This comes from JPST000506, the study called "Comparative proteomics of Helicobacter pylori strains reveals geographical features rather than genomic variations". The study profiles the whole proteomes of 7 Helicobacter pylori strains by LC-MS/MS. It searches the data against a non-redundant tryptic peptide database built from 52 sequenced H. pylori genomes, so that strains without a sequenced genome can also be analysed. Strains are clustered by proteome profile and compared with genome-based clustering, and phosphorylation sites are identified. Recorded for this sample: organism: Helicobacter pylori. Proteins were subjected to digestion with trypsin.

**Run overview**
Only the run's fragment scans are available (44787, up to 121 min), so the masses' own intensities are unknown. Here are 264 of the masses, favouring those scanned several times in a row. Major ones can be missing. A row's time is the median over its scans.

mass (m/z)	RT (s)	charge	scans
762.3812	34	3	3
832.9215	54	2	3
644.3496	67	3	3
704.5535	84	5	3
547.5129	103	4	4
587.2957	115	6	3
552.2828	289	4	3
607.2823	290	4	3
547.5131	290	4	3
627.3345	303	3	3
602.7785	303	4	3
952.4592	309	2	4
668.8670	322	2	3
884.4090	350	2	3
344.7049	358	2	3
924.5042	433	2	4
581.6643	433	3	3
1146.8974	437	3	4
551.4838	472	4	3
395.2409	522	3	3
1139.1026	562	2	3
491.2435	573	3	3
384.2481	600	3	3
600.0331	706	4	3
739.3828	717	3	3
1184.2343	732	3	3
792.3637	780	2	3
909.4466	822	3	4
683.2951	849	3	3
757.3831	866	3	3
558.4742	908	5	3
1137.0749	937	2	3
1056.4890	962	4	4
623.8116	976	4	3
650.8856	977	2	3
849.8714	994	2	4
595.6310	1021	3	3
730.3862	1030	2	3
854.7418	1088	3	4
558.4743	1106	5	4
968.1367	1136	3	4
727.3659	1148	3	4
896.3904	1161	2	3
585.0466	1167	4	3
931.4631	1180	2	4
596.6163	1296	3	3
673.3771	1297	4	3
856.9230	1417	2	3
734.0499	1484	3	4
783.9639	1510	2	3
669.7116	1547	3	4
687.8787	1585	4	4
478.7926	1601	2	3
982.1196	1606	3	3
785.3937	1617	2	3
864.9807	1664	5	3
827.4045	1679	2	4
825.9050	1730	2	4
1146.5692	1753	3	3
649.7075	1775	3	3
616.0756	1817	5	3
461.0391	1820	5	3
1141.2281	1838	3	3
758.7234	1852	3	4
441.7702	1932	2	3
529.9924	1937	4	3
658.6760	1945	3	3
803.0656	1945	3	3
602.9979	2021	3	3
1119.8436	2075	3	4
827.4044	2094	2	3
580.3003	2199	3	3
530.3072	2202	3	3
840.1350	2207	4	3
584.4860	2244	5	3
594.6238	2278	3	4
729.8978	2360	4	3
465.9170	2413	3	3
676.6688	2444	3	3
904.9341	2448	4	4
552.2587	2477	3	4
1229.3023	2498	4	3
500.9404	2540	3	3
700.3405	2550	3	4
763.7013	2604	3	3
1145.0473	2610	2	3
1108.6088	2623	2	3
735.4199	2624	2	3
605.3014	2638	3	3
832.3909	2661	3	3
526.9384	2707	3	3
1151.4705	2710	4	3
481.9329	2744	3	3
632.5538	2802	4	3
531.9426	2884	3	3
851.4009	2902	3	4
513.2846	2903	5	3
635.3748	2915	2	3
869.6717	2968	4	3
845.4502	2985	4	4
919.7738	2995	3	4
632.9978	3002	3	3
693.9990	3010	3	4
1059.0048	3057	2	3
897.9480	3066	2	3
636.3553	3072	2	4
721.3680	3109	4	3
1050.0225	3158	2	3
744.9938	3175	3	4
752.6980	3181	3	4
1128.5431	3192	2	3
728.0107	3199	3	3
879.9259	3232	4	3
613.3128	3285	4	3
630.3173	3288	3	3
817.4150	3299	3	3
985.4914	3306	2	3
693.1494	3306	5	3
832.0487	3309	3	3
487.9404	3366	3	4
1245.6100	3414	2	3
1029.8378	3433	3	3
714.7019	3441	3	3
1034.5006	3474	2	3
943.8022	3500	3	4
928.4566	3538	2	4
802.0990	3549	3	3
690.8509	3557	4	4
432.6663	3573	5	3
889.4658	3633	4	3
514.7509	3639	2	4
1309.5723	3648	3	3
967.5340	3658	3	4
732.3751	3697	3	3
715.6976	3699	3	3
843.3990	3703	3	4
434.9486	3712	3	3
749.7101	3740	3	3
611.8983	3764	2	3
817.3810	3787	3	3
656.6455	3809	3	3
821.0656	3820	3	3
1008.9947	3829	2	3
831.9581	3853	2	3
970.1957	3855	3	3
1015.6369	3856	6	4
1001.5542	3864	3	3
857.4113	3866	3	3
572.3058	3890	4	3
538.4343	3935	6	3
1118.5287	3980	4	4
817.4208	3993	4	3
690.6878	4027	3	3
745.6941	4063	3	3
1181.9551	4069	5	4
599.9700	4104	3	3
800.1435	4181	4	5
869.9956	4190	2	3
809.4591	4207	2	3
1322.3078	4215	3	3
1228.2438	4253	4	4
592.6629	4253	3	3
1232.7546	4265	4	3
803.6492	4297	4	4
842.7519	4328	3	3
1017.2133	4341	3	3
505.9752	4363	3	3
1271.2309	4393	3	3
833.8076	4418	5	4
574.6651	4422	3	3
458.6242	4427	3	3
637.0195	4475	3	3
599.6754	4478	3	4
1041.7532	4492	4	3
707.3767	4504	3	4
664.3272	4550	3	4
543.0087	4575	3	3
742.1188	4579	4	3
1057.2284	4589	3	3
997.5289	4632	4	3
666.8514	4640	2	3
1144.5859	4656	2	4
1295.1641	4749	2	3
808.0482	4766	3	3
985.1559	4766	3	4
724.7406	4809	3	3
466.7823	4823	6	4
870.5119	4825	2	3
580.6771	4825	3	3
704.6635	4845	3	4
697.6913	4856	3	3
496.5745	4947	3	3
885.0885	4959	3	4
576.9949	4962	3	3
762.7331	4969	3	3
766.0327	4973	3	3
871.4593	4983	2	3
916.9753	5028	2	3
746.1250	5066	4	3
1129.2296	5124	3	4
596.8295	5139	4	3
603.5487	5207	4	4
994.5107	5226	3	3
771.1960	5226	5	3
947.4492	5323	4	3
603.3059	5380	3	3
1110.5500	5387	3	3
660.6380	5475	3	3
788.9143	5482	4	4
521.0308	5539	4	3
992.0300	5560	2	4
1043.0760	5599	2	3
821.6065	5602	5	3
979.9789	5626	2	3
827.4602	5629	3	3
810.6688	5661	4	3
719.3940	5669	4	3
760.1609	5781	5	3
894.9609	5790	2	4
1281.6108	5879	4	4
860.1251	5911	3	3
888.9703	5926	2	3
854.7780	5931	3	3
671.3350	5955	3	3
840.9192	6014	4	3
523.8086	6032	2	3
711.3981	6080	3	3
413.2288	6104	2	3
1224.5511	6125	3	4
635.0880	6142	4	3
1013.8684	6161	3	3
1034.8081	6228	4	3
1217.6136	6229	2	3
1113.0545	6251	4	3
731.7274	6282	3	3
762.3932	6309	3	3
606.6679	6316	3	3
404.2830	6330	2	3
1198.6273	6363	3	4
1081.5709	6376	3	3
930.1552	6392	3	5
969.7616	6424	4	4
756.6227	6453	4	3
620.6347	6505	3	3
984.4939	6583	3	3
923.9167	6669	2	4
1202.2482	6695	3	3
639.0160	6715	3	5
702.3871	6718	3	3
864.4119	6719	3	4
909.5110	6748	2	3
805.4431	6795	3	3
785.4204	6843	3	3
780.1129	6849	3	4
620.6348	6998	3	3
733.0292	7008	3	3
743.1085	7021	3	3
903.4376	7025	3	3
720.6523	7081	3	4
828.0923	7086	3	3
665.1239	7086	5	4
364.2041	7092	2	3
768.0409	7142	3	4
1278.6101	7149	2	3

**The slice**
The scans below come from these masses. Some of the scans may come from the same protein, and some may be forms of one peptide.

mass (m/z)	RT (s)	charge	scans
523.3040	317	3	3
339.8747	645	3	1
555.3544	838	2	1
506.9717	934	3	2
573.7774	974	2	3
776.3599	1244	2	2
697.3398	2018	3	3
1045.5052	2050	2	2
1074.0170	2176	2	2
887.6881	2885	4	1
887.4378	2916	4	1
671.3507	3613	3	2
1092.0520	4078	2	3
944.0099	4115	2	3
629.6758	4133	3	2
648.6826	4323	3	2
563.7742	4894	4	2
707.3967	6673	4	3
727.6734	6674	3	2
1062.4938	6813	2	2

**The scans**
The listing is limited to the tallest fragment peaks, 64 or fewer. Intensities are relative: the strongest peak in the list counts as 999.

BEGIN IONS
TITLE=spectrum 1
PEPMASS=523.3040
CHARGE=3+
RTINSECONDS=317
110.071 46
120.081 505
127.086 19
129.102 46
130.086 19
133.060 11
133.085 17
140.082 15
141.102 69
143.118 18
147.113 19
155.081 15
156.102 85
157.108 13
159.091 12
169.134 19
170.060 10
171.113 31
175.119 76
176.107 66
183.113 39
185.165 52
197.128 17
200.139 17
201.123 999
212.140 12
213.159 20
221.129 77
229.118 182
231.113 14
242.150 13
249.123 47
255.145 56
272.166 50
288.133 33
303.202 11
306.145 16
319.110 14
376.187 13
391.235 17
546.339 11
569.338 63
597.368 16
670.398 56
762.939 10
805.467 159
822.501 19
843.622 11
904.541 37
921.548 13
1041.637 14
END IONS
ID: DIFTGIVPRPSIPR (0.99)
From: Alanine--tRNA ligase (alaS, Q9ZJY5)
Annotation:
mz,ion
120.08,immonium F
143.12,internal GI-CO
157.11,y1-H2O
169.13,internal VP-CO
171.11,internal GI
175.12,y1
185.17,internal IV-CO
197.13,internal VP
201.12,a2
213.16,internal IV
221.13,internal FT-CO
229.12,b2
231.11,internal FT-H2O
249.12,internal FT
255.15,y2-NH3
288.13,internal FTG-H2O
306.15,internal FTG
376.19,b3
546.34,y10^2
569.34,y5
670.40,y12^2
805.47,y7-NH3
822.50,y7
904.54,y8-NH3

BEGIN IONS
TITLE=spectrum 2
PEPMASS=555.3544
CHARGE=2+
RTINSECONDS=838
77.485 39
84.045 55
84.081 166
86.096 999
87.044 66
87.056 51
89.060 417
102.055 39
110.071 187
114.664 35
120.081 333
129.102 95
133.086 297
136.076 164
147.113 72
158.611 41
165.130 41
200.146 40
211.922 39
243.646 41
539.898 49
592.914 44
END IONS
ID: no reliable match

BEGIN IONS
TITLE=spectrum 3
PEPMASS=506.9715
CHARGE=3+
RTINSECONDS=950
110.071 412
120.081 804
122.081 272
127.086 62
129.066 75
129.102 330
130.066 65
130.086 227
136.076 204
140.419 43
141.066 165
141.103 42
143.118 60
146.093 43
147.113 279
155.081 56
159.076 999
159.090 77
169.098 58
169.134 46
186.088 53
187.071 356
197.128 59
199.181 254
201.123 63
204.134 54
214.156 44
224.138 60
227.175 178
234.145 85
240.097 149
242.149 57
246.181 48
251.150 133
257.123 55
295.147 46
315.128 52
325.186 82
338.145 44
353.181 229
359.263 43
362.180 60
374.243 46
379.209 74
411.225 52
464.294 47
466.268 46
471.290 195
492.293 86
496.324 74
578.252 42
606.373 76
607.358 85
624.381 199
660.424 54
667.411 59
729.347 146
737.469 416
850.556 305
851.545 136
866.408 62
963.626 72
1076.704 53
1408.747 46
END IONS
ID: DAQQLLIIQHLVK (0.99)
From: Pantothenate synthetase (panC, A0A6F8E888)
Annotation:
mz,ion
110.07,immonium H
129.10,y1-H2O
130.09,y1-NH3
147.11,y1
159.08,a2
187.07,b2
199.18,internal LL-CO
214.16,internal QL-CO
227.18,internal LL
242.15,internal QL
246.18,y2
251.15,internal HL
257.12,internal QQ
315.13,b3
359.26,y3
379.21,internal IQH
492.29,internal IIQH
496.32,y4
607.36,y5-NH3
624.38,y5
737.47,y6
850.56,y7
963.63,y8
1076.70,y9

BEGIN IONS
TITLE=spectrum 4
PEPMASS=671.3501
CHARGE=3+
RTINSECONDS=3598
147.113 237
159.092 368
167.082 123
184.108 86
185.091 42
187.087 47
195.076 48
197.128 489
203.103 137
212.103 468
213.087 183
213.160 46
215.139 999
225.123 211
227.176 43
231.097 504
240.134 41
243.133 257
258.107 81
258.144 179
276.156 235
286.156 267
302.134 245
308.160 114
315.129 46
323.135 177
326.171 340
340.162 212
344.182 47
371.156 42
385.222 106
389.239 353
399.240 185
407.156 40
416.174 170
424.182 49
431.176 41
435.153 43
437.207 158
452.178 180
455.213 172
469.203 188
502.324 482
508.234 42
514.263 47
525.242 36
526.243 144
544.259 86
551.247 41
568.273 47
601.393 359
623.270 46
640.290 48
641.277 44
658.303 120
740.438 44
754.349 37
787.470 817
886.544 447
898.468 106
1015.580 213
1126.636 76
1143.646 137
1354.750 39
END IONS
ID: EITEANPNQEVWVLLEK (0.99)
From: Alanine--tRNA ligase (alaS, Q9ZJY5)
Annotation:
mz,ion
147.11,y1
159.09,immonium W
184.11,internal NP-CO
203.10,internal TE-CO
212.10,internal NP
213.09,internal TE-H2O
213.16,internal VL
215.14,a2
225.12,b2-H2O
227.18,internal LL
231.10,internal TE
243.13,b2
258.11,internal QE
258.14,y2-H2O
276.16,y2
286.16,internal VW
302.13,internal TEA
315.13,internal EAN
326.17,b3-H2O
340.16,internal PNQ
344.18,b3
385.22,internal VWV
389.24,y3
399.24,internal WVL
416.17,internal TEAN
455.21,b4-H2O
469.20,internal PNQE
502.32,y4
514.26,internal EVWV
526.24,b5-H2O
544.26,b5
568.27,internal PNQEV
601.39,y5
640.29,b6-H2O
641.28,b6-NH3
658.30,b6
754.35,internal PNQEVW
787.47,y6
886.54,y7
1015.58,y8
1143.65,y9
1354.75,y11

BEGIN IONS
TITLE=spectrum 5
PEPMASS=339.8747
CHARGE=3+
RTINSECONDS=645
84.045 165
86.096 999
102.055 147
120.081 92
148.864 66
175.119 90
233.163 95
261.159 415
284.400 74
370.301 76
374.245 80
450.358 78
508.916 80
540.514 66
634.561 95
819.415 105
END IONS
ID: IFLLENIR (0.85)
From: Phosphoglycerate kinase (pgk, P56154)
Annotation:
mz,ion
84.05,immonium E-H2O
86.10,immonium L/I
102.06,immonium E
120.08,immonium F
175.12,y1
233.16,a2
261.16,b2
374.25,b3

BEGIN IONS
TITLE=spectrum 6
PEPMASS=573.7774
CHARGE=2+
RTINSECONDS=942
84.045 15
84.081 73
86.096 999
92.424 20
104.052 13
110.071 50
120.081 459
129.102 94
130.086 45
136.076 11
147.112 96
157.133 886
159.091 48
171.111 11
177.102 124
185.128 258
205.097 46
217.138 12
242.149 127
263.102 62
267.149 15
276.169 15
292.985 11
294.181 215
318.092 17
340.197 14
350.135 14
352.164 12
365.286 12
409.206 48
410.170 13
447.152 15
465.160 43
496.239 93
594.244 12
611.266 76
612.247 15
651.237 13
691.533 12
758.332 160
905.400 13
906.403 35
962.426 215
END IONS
ID: ALGFFDSDFK (0.99)
From: Alanine--tRNA ligase (alaS, Q9ZJY5)
Annotation:
mz,ion
84.08,immonium K-NH3
86.10,immonium L/I
120.08,immonium F
129.10,y1-H2O
130.09,y1-NH3
147.11,y1
157.13,a2
171.11,internal LG
177.10,internal GF-CO
185.13,b2
205.10,internal GF
242.15,b3
263.10,internal FD
276.17,y2-H2O
294.18,y2
318.09,internal DSD
350.14,internal FDS
352.16,internal GFF
409.21,y3
410.17,internal FFD
465.16,internal FDSD
496.24,y4
594.24,y5-NH3
611.27,y5
758.33,y6
905.40,y7
962.43,y8

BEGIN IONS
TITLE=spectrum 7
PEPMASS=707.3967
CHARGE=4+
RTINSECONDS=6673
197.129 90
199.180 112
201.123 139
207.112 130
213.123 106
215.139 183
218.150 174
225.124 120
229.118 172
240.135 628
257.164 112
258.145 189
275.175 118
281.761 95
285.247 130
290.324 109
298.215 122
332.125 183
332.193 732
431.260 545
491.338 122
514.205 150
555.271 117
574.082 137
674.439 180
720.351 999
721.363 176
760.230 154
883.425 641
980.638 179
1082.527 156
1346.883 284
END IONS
ID: KEIDSFYQAFNHPLRPLLLIVGGAK (0.90)
From: Phosphoglycerate kinase (pgk, P56154)
Annotation:
mz,ion
201.12,y2-NH3
218.15,y2
229.12,internal ID
240.14,b2-H2O
258.15,b2
275.18,y3
332.19,y4
431.26,y5
555.27,b5-H2O
720.35,b6
883.43,b7
980.64,y10
1082.53,b9
1346.88,y13

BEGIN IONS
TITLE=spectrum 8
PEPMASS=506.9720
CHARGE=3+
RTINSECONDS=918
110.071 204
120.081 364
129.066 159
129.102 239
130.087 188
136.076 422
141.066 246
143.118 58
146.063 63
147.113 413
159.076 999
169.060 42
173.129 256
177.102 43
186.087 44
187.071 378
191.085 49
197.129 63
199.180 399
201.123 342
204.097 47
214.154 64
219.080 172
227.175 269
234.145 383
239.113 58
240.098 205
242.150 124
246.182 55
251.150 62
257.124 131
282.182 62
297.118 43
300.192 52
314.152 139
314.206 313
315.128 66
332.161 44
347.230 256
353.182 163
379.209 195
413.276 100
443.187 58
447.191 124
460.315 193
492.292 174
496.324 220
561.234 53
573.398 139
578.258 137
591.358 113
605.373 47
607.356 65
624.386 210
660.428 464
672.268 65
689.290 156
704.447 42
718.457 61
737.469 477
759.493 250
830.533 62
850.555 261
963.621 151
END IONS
Same precursor as scan 3. Shared peaks include scan 3's b3, y1, y2, y4, y5, y6, y7 and y8.
ID: DAQQLLIIQHLVK (0.99)
From: Pantothenate synthetase (panC, A0A6F8E888)
Annotation:
mz,ion
110.07,immonium H
129.10,y1-H2O
130.09,y1-NH3
147.11,y1
159.08,a2
169.06,b2-H2O
187.07,b2
246.18,y2
297.12,b3-H2O
315.13,b3
379.21,internal IQH
443.19,b4
492.29,internal IIQH
496.32,y4
607.36,y5-NH3
624.39,y5
737.47,y6
850.56,y7
963.62,y8

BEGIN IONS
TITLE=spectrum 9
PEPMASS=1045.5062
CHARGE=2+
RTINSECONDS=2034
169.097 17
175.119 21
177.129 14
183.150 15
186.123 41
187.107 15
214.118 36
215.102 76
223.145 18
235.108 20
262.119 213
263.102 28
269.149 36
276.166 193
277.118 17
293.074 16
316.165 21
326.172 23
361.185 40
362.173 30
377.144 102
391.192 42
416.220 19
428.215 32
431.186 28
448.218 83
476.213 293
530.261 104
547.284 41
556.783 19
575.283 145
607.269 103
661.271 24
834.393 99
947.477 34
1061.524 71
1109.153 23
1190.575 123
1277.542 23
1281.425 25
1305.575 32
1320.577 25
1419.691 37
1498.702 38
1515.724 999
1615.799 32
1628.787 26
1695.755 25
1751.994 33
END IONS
ID: VDFNVPLDENLNITDDTR (0.99)
From: Phosphoglycerate kinase (pgk, P56154)
Annotation:
mz,ion
175.12,y1
186.12,internal NV-CO
187.11,a2
214.12,internal NV
215.10,b2
235.11,internal DF-CO
262.12,internal FN
263.10,internal DF
276.17,y2
326.17,internal PLD
361.19,internal FNV
362.17,b3
377.14,internal DFN
391.19,y3
448.22,a4
476.21,b4
547.28,a5
575.28,b5
607.27,y5
834.39,y7
947.48,y8
1061.52,y9
1190.58,y10
1305.58,y11
1498.70,y13-NH3
1515.72,y13

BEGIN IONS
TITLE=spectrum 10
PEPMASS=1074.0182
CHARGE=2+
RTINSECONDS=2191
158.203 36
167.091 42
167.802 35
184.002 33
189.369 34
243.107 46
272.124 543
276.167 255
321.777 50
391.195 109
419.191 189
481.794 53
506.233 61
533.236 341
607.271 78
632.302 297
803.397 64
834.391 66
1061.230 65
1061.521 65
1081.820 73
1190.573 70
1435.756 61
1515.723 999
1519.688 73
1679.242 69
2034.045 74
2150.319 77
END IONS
Compared with scan 9, the neutral mass is about 57.02 Da heavier. Shared peaks include that scan's y2, y3, y5, y7, y9, y10 and y13. Moved by the same mass: that scan's b2 to 272.12, b3 to 419.19, b4 to 533.24, b5 to 632.30.
ID: (+57.02)-VDFNVPLDENLNITDDTR (0.75)
From: Phosphoglycerate kinase (pgk, P56154), if the peptide is right
Annotation:
mz,ion
272.12,b2
276.17,y2
391.20,y3
419.19,b3
533.24,b4
607.27,y5
632.30,b5
834.39,y7
1061.52,y9
1190.57,y10
1515.72,y13

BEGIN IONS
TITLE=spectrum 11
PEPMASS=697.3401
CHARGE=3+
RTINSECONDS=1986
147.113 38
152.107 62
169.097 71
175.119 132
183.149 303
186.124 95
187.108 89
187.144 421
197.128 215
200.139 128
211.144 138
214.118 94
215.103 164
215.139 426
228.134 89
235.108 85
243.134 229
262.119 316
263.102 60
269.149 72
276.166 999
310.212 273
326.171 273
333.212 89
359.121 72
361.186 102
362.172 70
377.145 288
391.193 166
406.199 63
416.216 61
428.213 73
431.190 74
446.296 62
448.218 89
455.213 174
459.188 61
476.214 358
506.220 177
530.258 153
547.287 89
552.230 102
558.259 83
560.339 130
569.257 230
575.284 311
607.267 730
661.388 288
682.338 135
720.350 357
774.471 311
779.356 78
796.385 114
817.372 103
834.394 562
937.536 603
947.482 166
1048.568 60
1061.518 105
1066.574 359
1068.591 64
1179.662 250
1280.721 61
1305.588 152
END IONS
Same neutral mass as scan 9, in a different charge state. Shared peaks include that scan's y1, y2, y3, y5, y7, y8, y9 and y11.
ID: VDFNVPLDENLNITDDTR (0.99)
From: Phosphoglycerate kinase (pgk, P56154)
Annotation:
mz,ion
175.12,y1
187.11,a2
215.10,b2
276.17,y2
310.21,internal VPL
326.17,internal PLD
359.12,internal DEN
361.19,internal FNV
362.17,b3
377.15,internal DFN
391.19,y3
448.22,a4
455.21,internal PLDE
459.19,b4-NH3
476.21,b4
506.22,y4
547.29,a5
558.26,b5-NH3
569.26,internal PLDEN
575.28,b5
607.27,y5
682.34,internal PLDENL
720.35,y6
817.37,y7-NH3
834.39,y7
947.48,y8
1061.52,y9
1305.59,y11
Probable co-eluting peptide: LTLEYLTNLSVK [z=2] - y1 147.11, b2 215.14, y3 333.21, y4 446.30, y5 560.34, y6 661.39, y7 774.47, y8 937.54, y9 1066.57, y10 1179.66

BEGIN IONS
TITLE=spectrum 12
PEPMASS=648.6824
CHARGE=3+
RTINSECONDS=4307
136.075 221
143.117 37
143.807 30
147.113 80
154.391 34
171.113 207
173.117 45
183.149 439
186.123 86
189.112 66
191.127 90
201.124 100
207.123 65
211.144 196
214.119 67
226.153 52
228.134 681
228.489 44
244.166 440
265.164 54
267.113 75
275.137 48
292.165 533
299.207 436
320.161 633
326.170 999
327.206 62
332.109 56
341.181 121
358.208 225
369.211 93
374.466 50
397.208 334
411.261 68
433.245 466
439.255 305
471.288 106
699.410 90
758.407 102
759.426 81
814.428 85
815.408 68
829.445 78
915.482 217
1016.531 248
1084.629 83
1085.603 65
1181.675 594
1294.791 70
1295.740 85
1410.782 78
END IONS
ID: (+57.02)-VYLPIDAVTTDDILNPK (0.75)
From: Phosphoglycerate kinase (pgk, P56154), if the peptide is right
Annotation:
mz,ion
136.08,immonium Y
147.11,y1
226.15,y2-H2O
244.17,y2
292.17,a2
320.16,b2
326.17,internal PID
332.11,internal TDD
341.18,y3-NH3
358.21,y3
397.21,internal PIDA
433.25,b3
439.26,internal LPID
471.29,y4
699.41,y6
758.41,b6
814.43,y7
829.45,b7
915.48,y8
1016.53,y9

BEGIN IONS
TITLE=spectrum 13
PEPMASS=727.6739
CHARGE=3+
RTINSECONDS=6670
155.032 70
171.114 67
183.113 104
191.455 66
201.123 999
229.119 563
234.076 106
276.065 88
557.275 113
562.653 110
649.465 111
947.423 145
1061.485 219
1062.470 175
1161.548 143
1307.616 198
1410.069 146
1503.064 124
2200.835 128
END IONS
ID: DLASLC(+57.02)DVFVNDAFGTSH(+57.02)R (0.30); DLASLC(+57.02)DVFVND(+57.02)AFGTSHR (0.10)
Too few site-determining ions to place the modification firmly.
From: Phosphoglycerate kinase (pgk, P56154), if the peptide is right
Annotation, assuming the first:
mz,ion
201.12,a2
229.12,b2
276.07,internal C(+57.02)D
557.28,y4
947.42,y8
1061.49,y9
1307.62,y11

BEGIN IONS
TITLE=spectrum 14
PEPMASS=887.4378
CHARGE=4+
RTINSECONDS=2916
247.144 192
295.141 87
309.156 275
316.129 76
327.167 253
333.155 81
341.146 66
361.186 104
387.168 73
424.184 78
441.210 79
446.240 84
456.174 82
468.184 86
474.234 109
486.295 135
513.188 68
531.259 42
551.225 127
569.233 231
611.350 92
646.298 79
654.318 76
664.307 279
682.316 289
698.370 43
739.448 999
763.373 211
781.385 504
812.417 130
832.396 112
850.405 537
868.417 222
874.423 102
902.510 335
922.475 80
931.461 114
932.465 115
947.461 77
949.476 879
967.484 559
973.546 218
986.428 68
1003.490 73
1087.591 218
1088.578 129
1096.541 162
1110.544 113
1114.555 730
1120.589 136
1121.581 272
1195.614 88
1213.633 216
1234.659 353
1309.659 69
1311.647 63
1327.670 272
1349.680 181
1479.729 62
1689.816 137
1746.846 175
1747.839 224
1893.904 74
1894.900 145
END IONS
ID: ENSHTIVSVFVNPTQFGPNEDFNAYPRPLEK (0.99)
From: Pantothenate synthetase (panC, A0A6F8E888)
Annotation:
mz,ion
247.14,internal VF
309.16,internal PTQ-H2O
327.17,internal PTQ
333.16,internal QFG
341.15,internal PNE
361.19,internal FVN
441.21,internal NPTQ
456.17,internal PNED
468.18,b4
474.23,internal PTQF
486.30,y4
531.26,internal PTQFG
551.23,b5-H2O
569.23,b5
654.32,a6
664.31,b6-H2O
682.32,b6
739.45,y6
781.39,b7
850.41,b8-H2O
868.42,b8
902.51,y7
947.46,y16^2
949.48,b9-H2O
967.48,b9
973.55,y8
1087.59,y9
1096.54,b10-H2O
1110.54,y19^2
1114.56,b10
1195.61,b11-H2O
1213.63,b11
1234.66,y10
1309.66,b12-H2O
1327.67,b12
1349.68,y11
1689.82,y14
1746.85,y15
1747.84,y15 M+1
1893.90,y16
1894.90,y16 M+1

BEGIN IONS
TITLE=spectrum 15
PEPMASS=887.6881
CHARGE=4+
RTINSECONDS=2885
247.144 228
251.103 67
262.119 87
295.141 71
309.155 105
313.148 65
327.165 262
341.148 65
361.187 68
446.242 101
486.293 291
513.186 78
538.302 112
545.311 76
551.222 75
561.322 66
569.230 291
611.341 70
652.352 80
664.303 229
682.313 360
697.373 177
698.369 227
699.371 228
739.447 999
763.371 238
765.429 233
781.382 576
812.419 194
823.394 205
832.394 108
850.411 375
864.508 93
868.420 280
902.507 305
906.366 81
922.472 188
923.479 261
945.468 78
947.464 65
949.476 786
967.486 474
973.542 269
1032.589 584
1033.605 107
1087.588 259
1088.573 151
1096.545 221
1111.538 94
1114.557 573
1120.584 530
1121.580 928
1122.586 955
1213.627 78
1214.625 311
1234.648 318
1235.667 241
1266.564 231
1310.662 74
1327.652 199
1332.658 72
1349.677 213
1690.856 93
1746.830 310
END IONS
ID: ENSHTIVSVFVNPTQFGPNEDFNAYPRPLEK via the M+1 peak (0.90); ENSHTIVSVFVN(+0.98)PTQFGPNEDFNAYPRPLEK (0.10)
The 1 Da shift has two readings: isotope or deamidation.
From: Pantothenate synthetase (panC, A0A6F8E888)
Annotation, assuming the first:
mz,ion
247.14,internal VF
262.12,internal FN
295.14,internal NPT-H2O
309.16,internal PTQ-H2O
313.15,internal NPT
327.17,internal PTQ
341.15,internal PNE
361.19,internal FVN
486.29,y4
551.22,b5-H2O
569.23,b5
664.30,b6-H2O
682.31,b6
739.45,y6
763.37,b14^2
781.38,b7
850.41,b8-H2O
868.42,b8
902.51,y7
947.46,y16^2
949.48,b9-H2O
967.49,b9
973.54,y8
1087.59,y9
1096.55,b10-H2O
1114.56,b10
1213.63,b11
1214.63,b11 M+1
1234.65,y10
1310.66,b12-NH3
1327.65,b12
1332.66,y11-NH3
1349.68,y11
1746.83,y15

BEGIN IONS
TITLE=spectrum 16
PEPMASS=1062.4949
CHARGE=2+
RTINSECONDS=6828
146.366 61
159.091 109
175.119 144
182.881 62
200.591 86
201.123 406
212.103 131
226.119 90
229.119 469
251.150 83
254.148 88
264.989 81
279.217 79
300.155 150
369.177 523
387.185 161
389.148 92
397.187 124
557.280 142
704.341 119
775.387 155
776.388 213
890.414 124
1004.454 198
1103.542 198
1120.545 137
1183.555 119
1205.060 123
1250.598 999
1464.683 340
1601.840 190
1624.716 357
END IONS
ID: DLASLC(+57.02)DVFVNDAFGTSHR (0.99)
From: Phosphoglycerate kinase (pgk, P56154)
Annotation:
mz,ion
175.12,y1
201.12,a2
229.12,b2
300.16,b3
369.18,b4-H2O
387.19,b4
389.15,internal LC(+57.02)D
557.28,y5
704.34,y6
775.39,y7
890.41,y8
1004.45,y9
1103.54,y10
1120.55,b10
1250.60,y11
1464.68,y13
1624.72,b15

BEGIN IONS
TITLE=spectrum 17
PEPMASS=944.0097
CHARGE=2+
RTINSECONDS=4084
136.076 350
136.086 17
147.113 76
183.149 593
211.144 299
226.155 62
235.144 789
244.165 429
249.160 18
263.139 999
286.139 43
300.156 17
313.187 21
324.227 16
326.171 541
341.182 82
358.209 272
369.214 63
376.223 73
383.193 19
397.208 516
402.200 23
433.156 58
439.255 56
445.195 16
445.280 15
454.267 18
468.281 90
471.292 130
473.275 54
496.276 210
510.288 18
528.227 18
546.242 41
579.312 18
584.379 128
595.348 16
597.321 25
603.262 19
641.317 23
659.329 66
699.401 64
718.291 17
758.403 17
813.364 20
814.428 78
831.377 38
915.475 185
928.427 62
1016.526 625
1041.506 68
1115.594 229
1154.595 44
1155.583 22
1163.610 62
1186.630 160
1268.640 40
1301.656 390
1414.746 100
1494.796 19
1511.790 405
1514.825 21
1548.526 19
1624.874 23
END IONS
ID: VYLPIDAVTTDDILNPK (0.99)
From: Phosphoglycerate kinase (pgk, P56154)
Annotation:
mz,ion
136.08,immonium Y
147.11,y1
183.15,internal LP-CO
211.14,internal LP
226.16,y2-H2O
235.14,a2
244.17,y2
263.14,b2
286.14,internal DAV
300.16,internal IDA
324.23,internal LPI
326.17,internal PID
341.18,y3-NH3
358.21,y3
376.22,b3
397.21,internal PIDA
433.16,internal TTDD
439.26,internal LPID
445.20,internal TDDI
445.28,a4
454.27,y4-NH3
471.29,y4
473.28,b4
496.28,internal PIDAV
584.38,y5
597.32,internal PIDAVT
699.40,y6
814.43,y7
915.48,y8
1016.53,y9
1115.59,y10
1186.63,y11
1301.66,y12
1414.75,y13
1511.79,y14
1624.87,y15

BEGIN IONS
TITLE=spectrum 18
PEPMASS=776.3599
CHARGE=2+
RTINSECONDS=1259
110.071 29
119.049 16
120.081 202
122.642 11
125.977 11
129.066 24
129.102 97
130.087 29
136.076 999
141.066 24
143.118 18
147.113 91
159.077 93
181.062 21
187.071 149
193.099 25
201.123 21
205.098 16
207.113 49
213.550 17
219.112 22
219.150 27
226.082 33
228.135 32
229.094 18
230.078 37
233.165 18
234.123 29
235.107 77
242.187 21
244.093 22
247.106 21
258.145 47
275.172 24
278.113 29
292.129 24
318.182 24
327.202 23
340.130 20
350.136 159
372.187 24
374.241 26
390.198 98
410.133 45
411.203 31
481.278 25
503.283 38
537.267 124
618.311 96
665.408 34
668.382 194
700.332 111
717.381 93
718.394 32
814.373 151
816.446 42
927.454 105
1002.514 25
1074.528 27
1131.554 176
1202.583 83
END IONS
ID: GEYAGFINYFNEK (0.99)
From: Putative type I restriction-modification system specificity subunit S (hsdS4/5, D2KHV5)
Annotation:
mz,ion
120.08,immonium F
129.07,internal AG
129.10,y1-H2O
130.09,y1-NH3
136.08,immonium Y
147.11,y1
159.08,a2
187.07,b2
205.10,internal GF
207.11,internal YA-CO
226.08,internal NE-H2O
228.14,internal IN
235.11,internal YA
244.09,internal NE
258.15,y2-H2O
278.11,internal NY
292.13,internal YAG
318.18,internal GFI
350.14,b3
372.19,y3-H2O
390.20,y3
537.27,y4
700.33,y5
814.37,y6
927.45,y7
1074.53,y8
1131.55,y9
1202.58,y10

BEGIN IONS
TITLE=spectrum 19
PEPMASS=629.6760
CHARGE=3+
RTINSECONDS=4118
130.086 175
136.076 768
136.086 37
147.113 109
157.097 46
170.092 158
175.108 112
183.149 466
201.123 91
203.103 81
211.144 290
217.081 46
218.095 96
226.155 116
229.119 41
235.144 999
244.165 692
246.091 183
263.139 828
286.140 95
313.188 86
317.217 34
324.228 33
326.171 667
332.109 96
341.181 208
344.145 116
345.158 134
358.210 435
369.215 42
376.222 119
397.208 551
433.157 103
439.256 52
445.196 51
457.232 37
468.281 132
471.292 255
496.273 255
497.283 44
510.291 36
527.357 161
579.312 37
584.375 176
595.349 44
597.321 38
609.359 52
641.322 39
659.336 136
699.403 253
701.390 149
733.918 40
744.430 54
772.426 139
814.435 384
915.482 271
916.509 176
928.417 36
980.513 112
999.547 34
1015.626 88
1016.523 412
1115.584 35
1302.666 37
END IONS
Same neutral mass as scan 17, at another charge. Recurring here: that scan's y3, y4, y5, y6, y7, y8, y9 and y10.
ID: VYLPIDAVTTDDILNPK (0.99)
From: Phosphoglycerate kinase (pgk, P56154)
Annotation:
mz,ion
130.09,y1-NH3
136.08,immonium Y
147.11,y1
175.11,internal TT-CO
183.15,internal LP-CO
201.12,internal VT
203.10,internal TT
211.14,internal LP
217.08,internal TD
226.16,y2-H2O
229.12,internal ID
235.14,a2
244.17,y2
263.14,b2
286.14,internal DAV
324.23,internal LPI
326.17,internal PID
332.11,internal TDD
341.18,y3-NH3
344.15,internal DDI
358.21,y3
376.22,b3
397.21,internal PIDA
433.16,internal TTDD
439.26,internal LPID
445.20,internal TDDI
457.23,internal DDIL
471.29,y4
496.27,internal PIDAV
584.38,y5
597.32,internal PIDAVT
699.40,y6
701.39,b6
744.43,a7
772.43,b7
814.44,y7
915.48,y8
1016.52,y9
1115.58,y10

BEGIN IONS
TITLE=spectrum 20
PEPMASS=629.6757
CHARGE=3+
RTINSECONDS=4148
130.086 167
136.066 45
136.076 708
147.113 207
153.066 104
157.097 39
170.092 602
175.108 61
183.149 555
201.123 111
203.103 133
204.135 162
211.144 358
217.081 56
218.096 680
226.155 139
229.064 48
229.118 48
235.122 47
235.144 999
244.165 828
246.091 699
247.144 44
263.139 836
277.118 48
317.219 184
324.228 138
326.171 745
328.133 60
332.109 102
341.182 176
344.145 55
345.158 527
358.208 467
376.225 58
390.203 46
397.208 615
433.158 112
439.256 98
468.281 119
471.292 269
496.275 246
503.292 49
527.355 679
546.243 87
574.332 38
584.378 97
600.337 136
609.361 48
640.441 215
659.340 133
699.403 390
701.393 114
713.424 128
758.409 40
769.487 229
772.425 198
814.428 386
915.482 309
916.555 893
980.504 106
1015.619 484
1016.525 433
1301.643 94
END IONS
The same neutral mass as scan 17, in a different charge state. Shared peaks include scan 17's y2, y3, y4, y5, y6, y7, y8 and y9.
ID: VYLPIDAVTTDDILNPK (0.99)
From: Phosphoglycerate kinase (pgk, P56154)
Annotation:
mz,ion
130.09,y1-NH3
136.08,immonium Y
147.11,y1
226.16,y2-H2O
235.14,a2
244.17,y2
263.14,b2
324.23,internal LPI
326.17,internal PID
332.11,internal TDD
341.18,y3-NH3
344.15,internal DDI
358.21,y3
376.23,b3
397.21,internal PIDA
433.16,internal TTDD
439.26,internal LPID
471.29,y4
496.28,internal PIDAV
584.38,y5
699.40,y6
701.39,b6
772.43,b7
814.43,y7
915.48,y8
1016.53,y9

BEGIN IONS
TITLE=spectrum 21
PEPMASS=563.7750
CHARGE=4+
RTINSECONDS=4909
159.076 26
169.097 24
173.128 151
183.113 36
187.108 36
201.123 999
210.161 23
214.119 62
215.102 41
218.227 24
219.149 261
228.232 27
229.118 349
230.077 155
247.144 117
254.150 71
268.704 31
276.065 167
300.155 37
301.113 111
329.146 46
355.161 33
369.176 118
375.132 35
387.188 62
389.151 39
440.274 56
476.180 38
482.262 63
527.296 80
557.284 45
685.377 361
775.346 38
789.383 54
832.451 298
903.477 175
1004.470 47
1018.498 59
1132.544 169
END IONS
Against scan 16, this peptide measures about 128.10 Da heavier. The peaks in common include that scan's b2, b3 and b4. Shifted by that mass: that scan's y5 to 685.38 (y6 here), y6 to 832.45 (y7 here), y7 to 903.48 (y8 here), y8 to 1018.50 (y9 here), y9 to 1132.54 (y10 here).
ID: DLASLC(+57.02)DVFVNDAFGTSHRK (0.99)
From: Phosphoglycerate kinase (pgk, P56154)
Annotation:
mz,ion
159.08,internal AS
187.11,internal DV-CO
201.12,a2
214.12,internal VN
215.10,internal DV
219.15,internal VF-CO
229.12,b2
230.08,internal ND
247.14,internal VF
276.07,internal C(+57.02)D
300.16,b3
301.11,internal NDA
329.15,internal VND
369.18,b4-H2O
375.13,internal C(+57.02)DV
387.19,b4
389.15,internal LC(+57.02)D
440.27,y3
476.18,internal SLC(+57.02)D
482.26,b5-H2O
527.30,y4
685.38,y6
832.45,y7
903.48,y8
1018.50,y9
1132.54,y10

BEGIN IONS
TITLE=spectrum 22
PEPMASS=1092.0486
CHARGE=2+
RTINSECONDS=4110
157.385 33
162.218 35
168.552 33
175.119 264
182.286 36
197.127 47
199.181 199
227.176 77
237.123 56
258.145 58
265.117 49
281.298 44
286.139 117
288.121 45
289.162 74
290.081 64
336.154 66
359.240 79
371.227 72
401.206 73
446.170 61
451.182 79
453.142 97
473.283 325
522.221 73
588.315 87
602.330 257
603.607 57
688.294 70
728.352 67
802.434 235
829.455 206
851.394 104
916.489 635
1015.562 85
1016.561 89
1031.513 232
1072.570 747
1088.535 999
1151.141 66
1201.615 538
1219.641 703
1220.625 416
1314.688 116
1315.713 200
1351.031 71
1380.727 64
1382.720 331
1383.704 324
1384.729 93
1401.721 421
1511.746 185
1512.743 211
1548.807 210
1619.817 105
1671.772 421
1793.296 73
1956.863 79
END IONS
ID: IADTYAFSLIGGGDTIDAINR (0.99)
From: Phosphoglycerate kinase (pgk, P56154)
Annotation:
mz,ion
175.12,y1
288.12,internal ADT
289.16,y2
336.15,internal TYA
371.23,internal SLIG
401.21,b4
451.18,internal ADTY
473.28,y4
588.32,y5
802.43,y7
851.39,b8-H2O
1031.51,y10
1088.54,y11
1201.62,y12
1314.69,y13
1383.70,y14-H2O
1384.73,y14-NH3
1401.72,y14
1548.81,y15
1619.82,y16
Probable co-eluting peptide: ILNGIC(+57.02)EYFGVSQVNEALR [z=2] - b2 227.18, y3 359.24, y5 602.33, y7 829.46, y8 916.49, y10 1072.57, y11 1219.64, y13 1511.75, y14 1671.77

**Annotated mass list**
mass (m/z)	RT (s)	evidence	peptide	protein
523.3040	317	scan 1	DIFTGIVPRPSIPR	alaS
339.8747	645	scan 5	IFLLENIR	pgk
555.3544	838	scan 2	unlabelled	-
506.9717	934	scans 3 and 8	DAQQLLIIQHLVK	panC
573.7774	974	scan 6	ALGFFDSDFK	alaS
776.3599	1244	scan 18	GEYAGFINYFNEK	hsdS4/5
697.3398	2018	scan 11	VDFNVPLDENLNITDDTR	pgk
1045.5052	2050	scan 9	VDFNVPLDENLNITDDTR	pgk
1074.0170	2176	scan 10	(+57.02)-VDFNVPLDENLNITDDTR (uncertain)	pgk, if the peptide is right
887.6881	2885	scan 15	ENSHTIVSVFVNPTQFGPNEDFNAYPRPLEK via the M+1 peak	panC
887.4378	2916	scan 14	ENSHTIVSVFVNPTQFGPNEDFNAYPRPLEK	panC
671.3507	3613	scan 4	EITEANPNQEVWVLLEK	alaS
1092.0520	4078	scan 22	IADTYAFSLIGGGDTIDAINR	pgk
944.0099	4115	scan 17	VYLPIDAVTTDDILNPK	pgk
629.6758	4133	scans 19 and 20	VYLPIDAVTTDDILNPK	pgk
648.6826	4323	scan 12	(+57.02)-VYLPIDAVTTDDILNPK (uncertain)	pgk, if the peptide is right
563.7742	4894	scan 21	DLASLC(+57.02)DVFVNDAFGTSHRK	pgk
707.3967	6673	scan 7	KEIDSFYQAFNHPLRPLLLIVGGAK	pgk
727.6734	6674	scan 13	DLASLC(+57.02)DVFVNDAFGTSH(+57.02)R (only a guess)	pgk, if the peptide is right
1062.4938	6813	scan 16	DLASLC(+57.02)DVFVNDAFGTSHR	pgk

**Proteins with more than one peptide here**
- Scans 1, 4 and 6: 3 peptides of Alanine--tRNA ligase (alaS, Q9ZJY5). These scans cover residues 43-56 and 460-486 of its 847 residues.
- Scans 3, 8, 14 and 15: 2 peptides of Pantothenate synthetase (panC, A0A6F8E888). These scans cover residues 44-74 and 150-162 of its 276 residues.
- Scans 5, 7, 9, 11, 16, 17, 19, 20, 21 and 22: 7 peptides of Phosphoglycerate kinase (pgk, P56154). These scans cover residues 28-45, 118-125, 140-159, 181-205, 268-284 and 346-366 of its 402 residues. Scans 10, 12 and 13 may belong here too.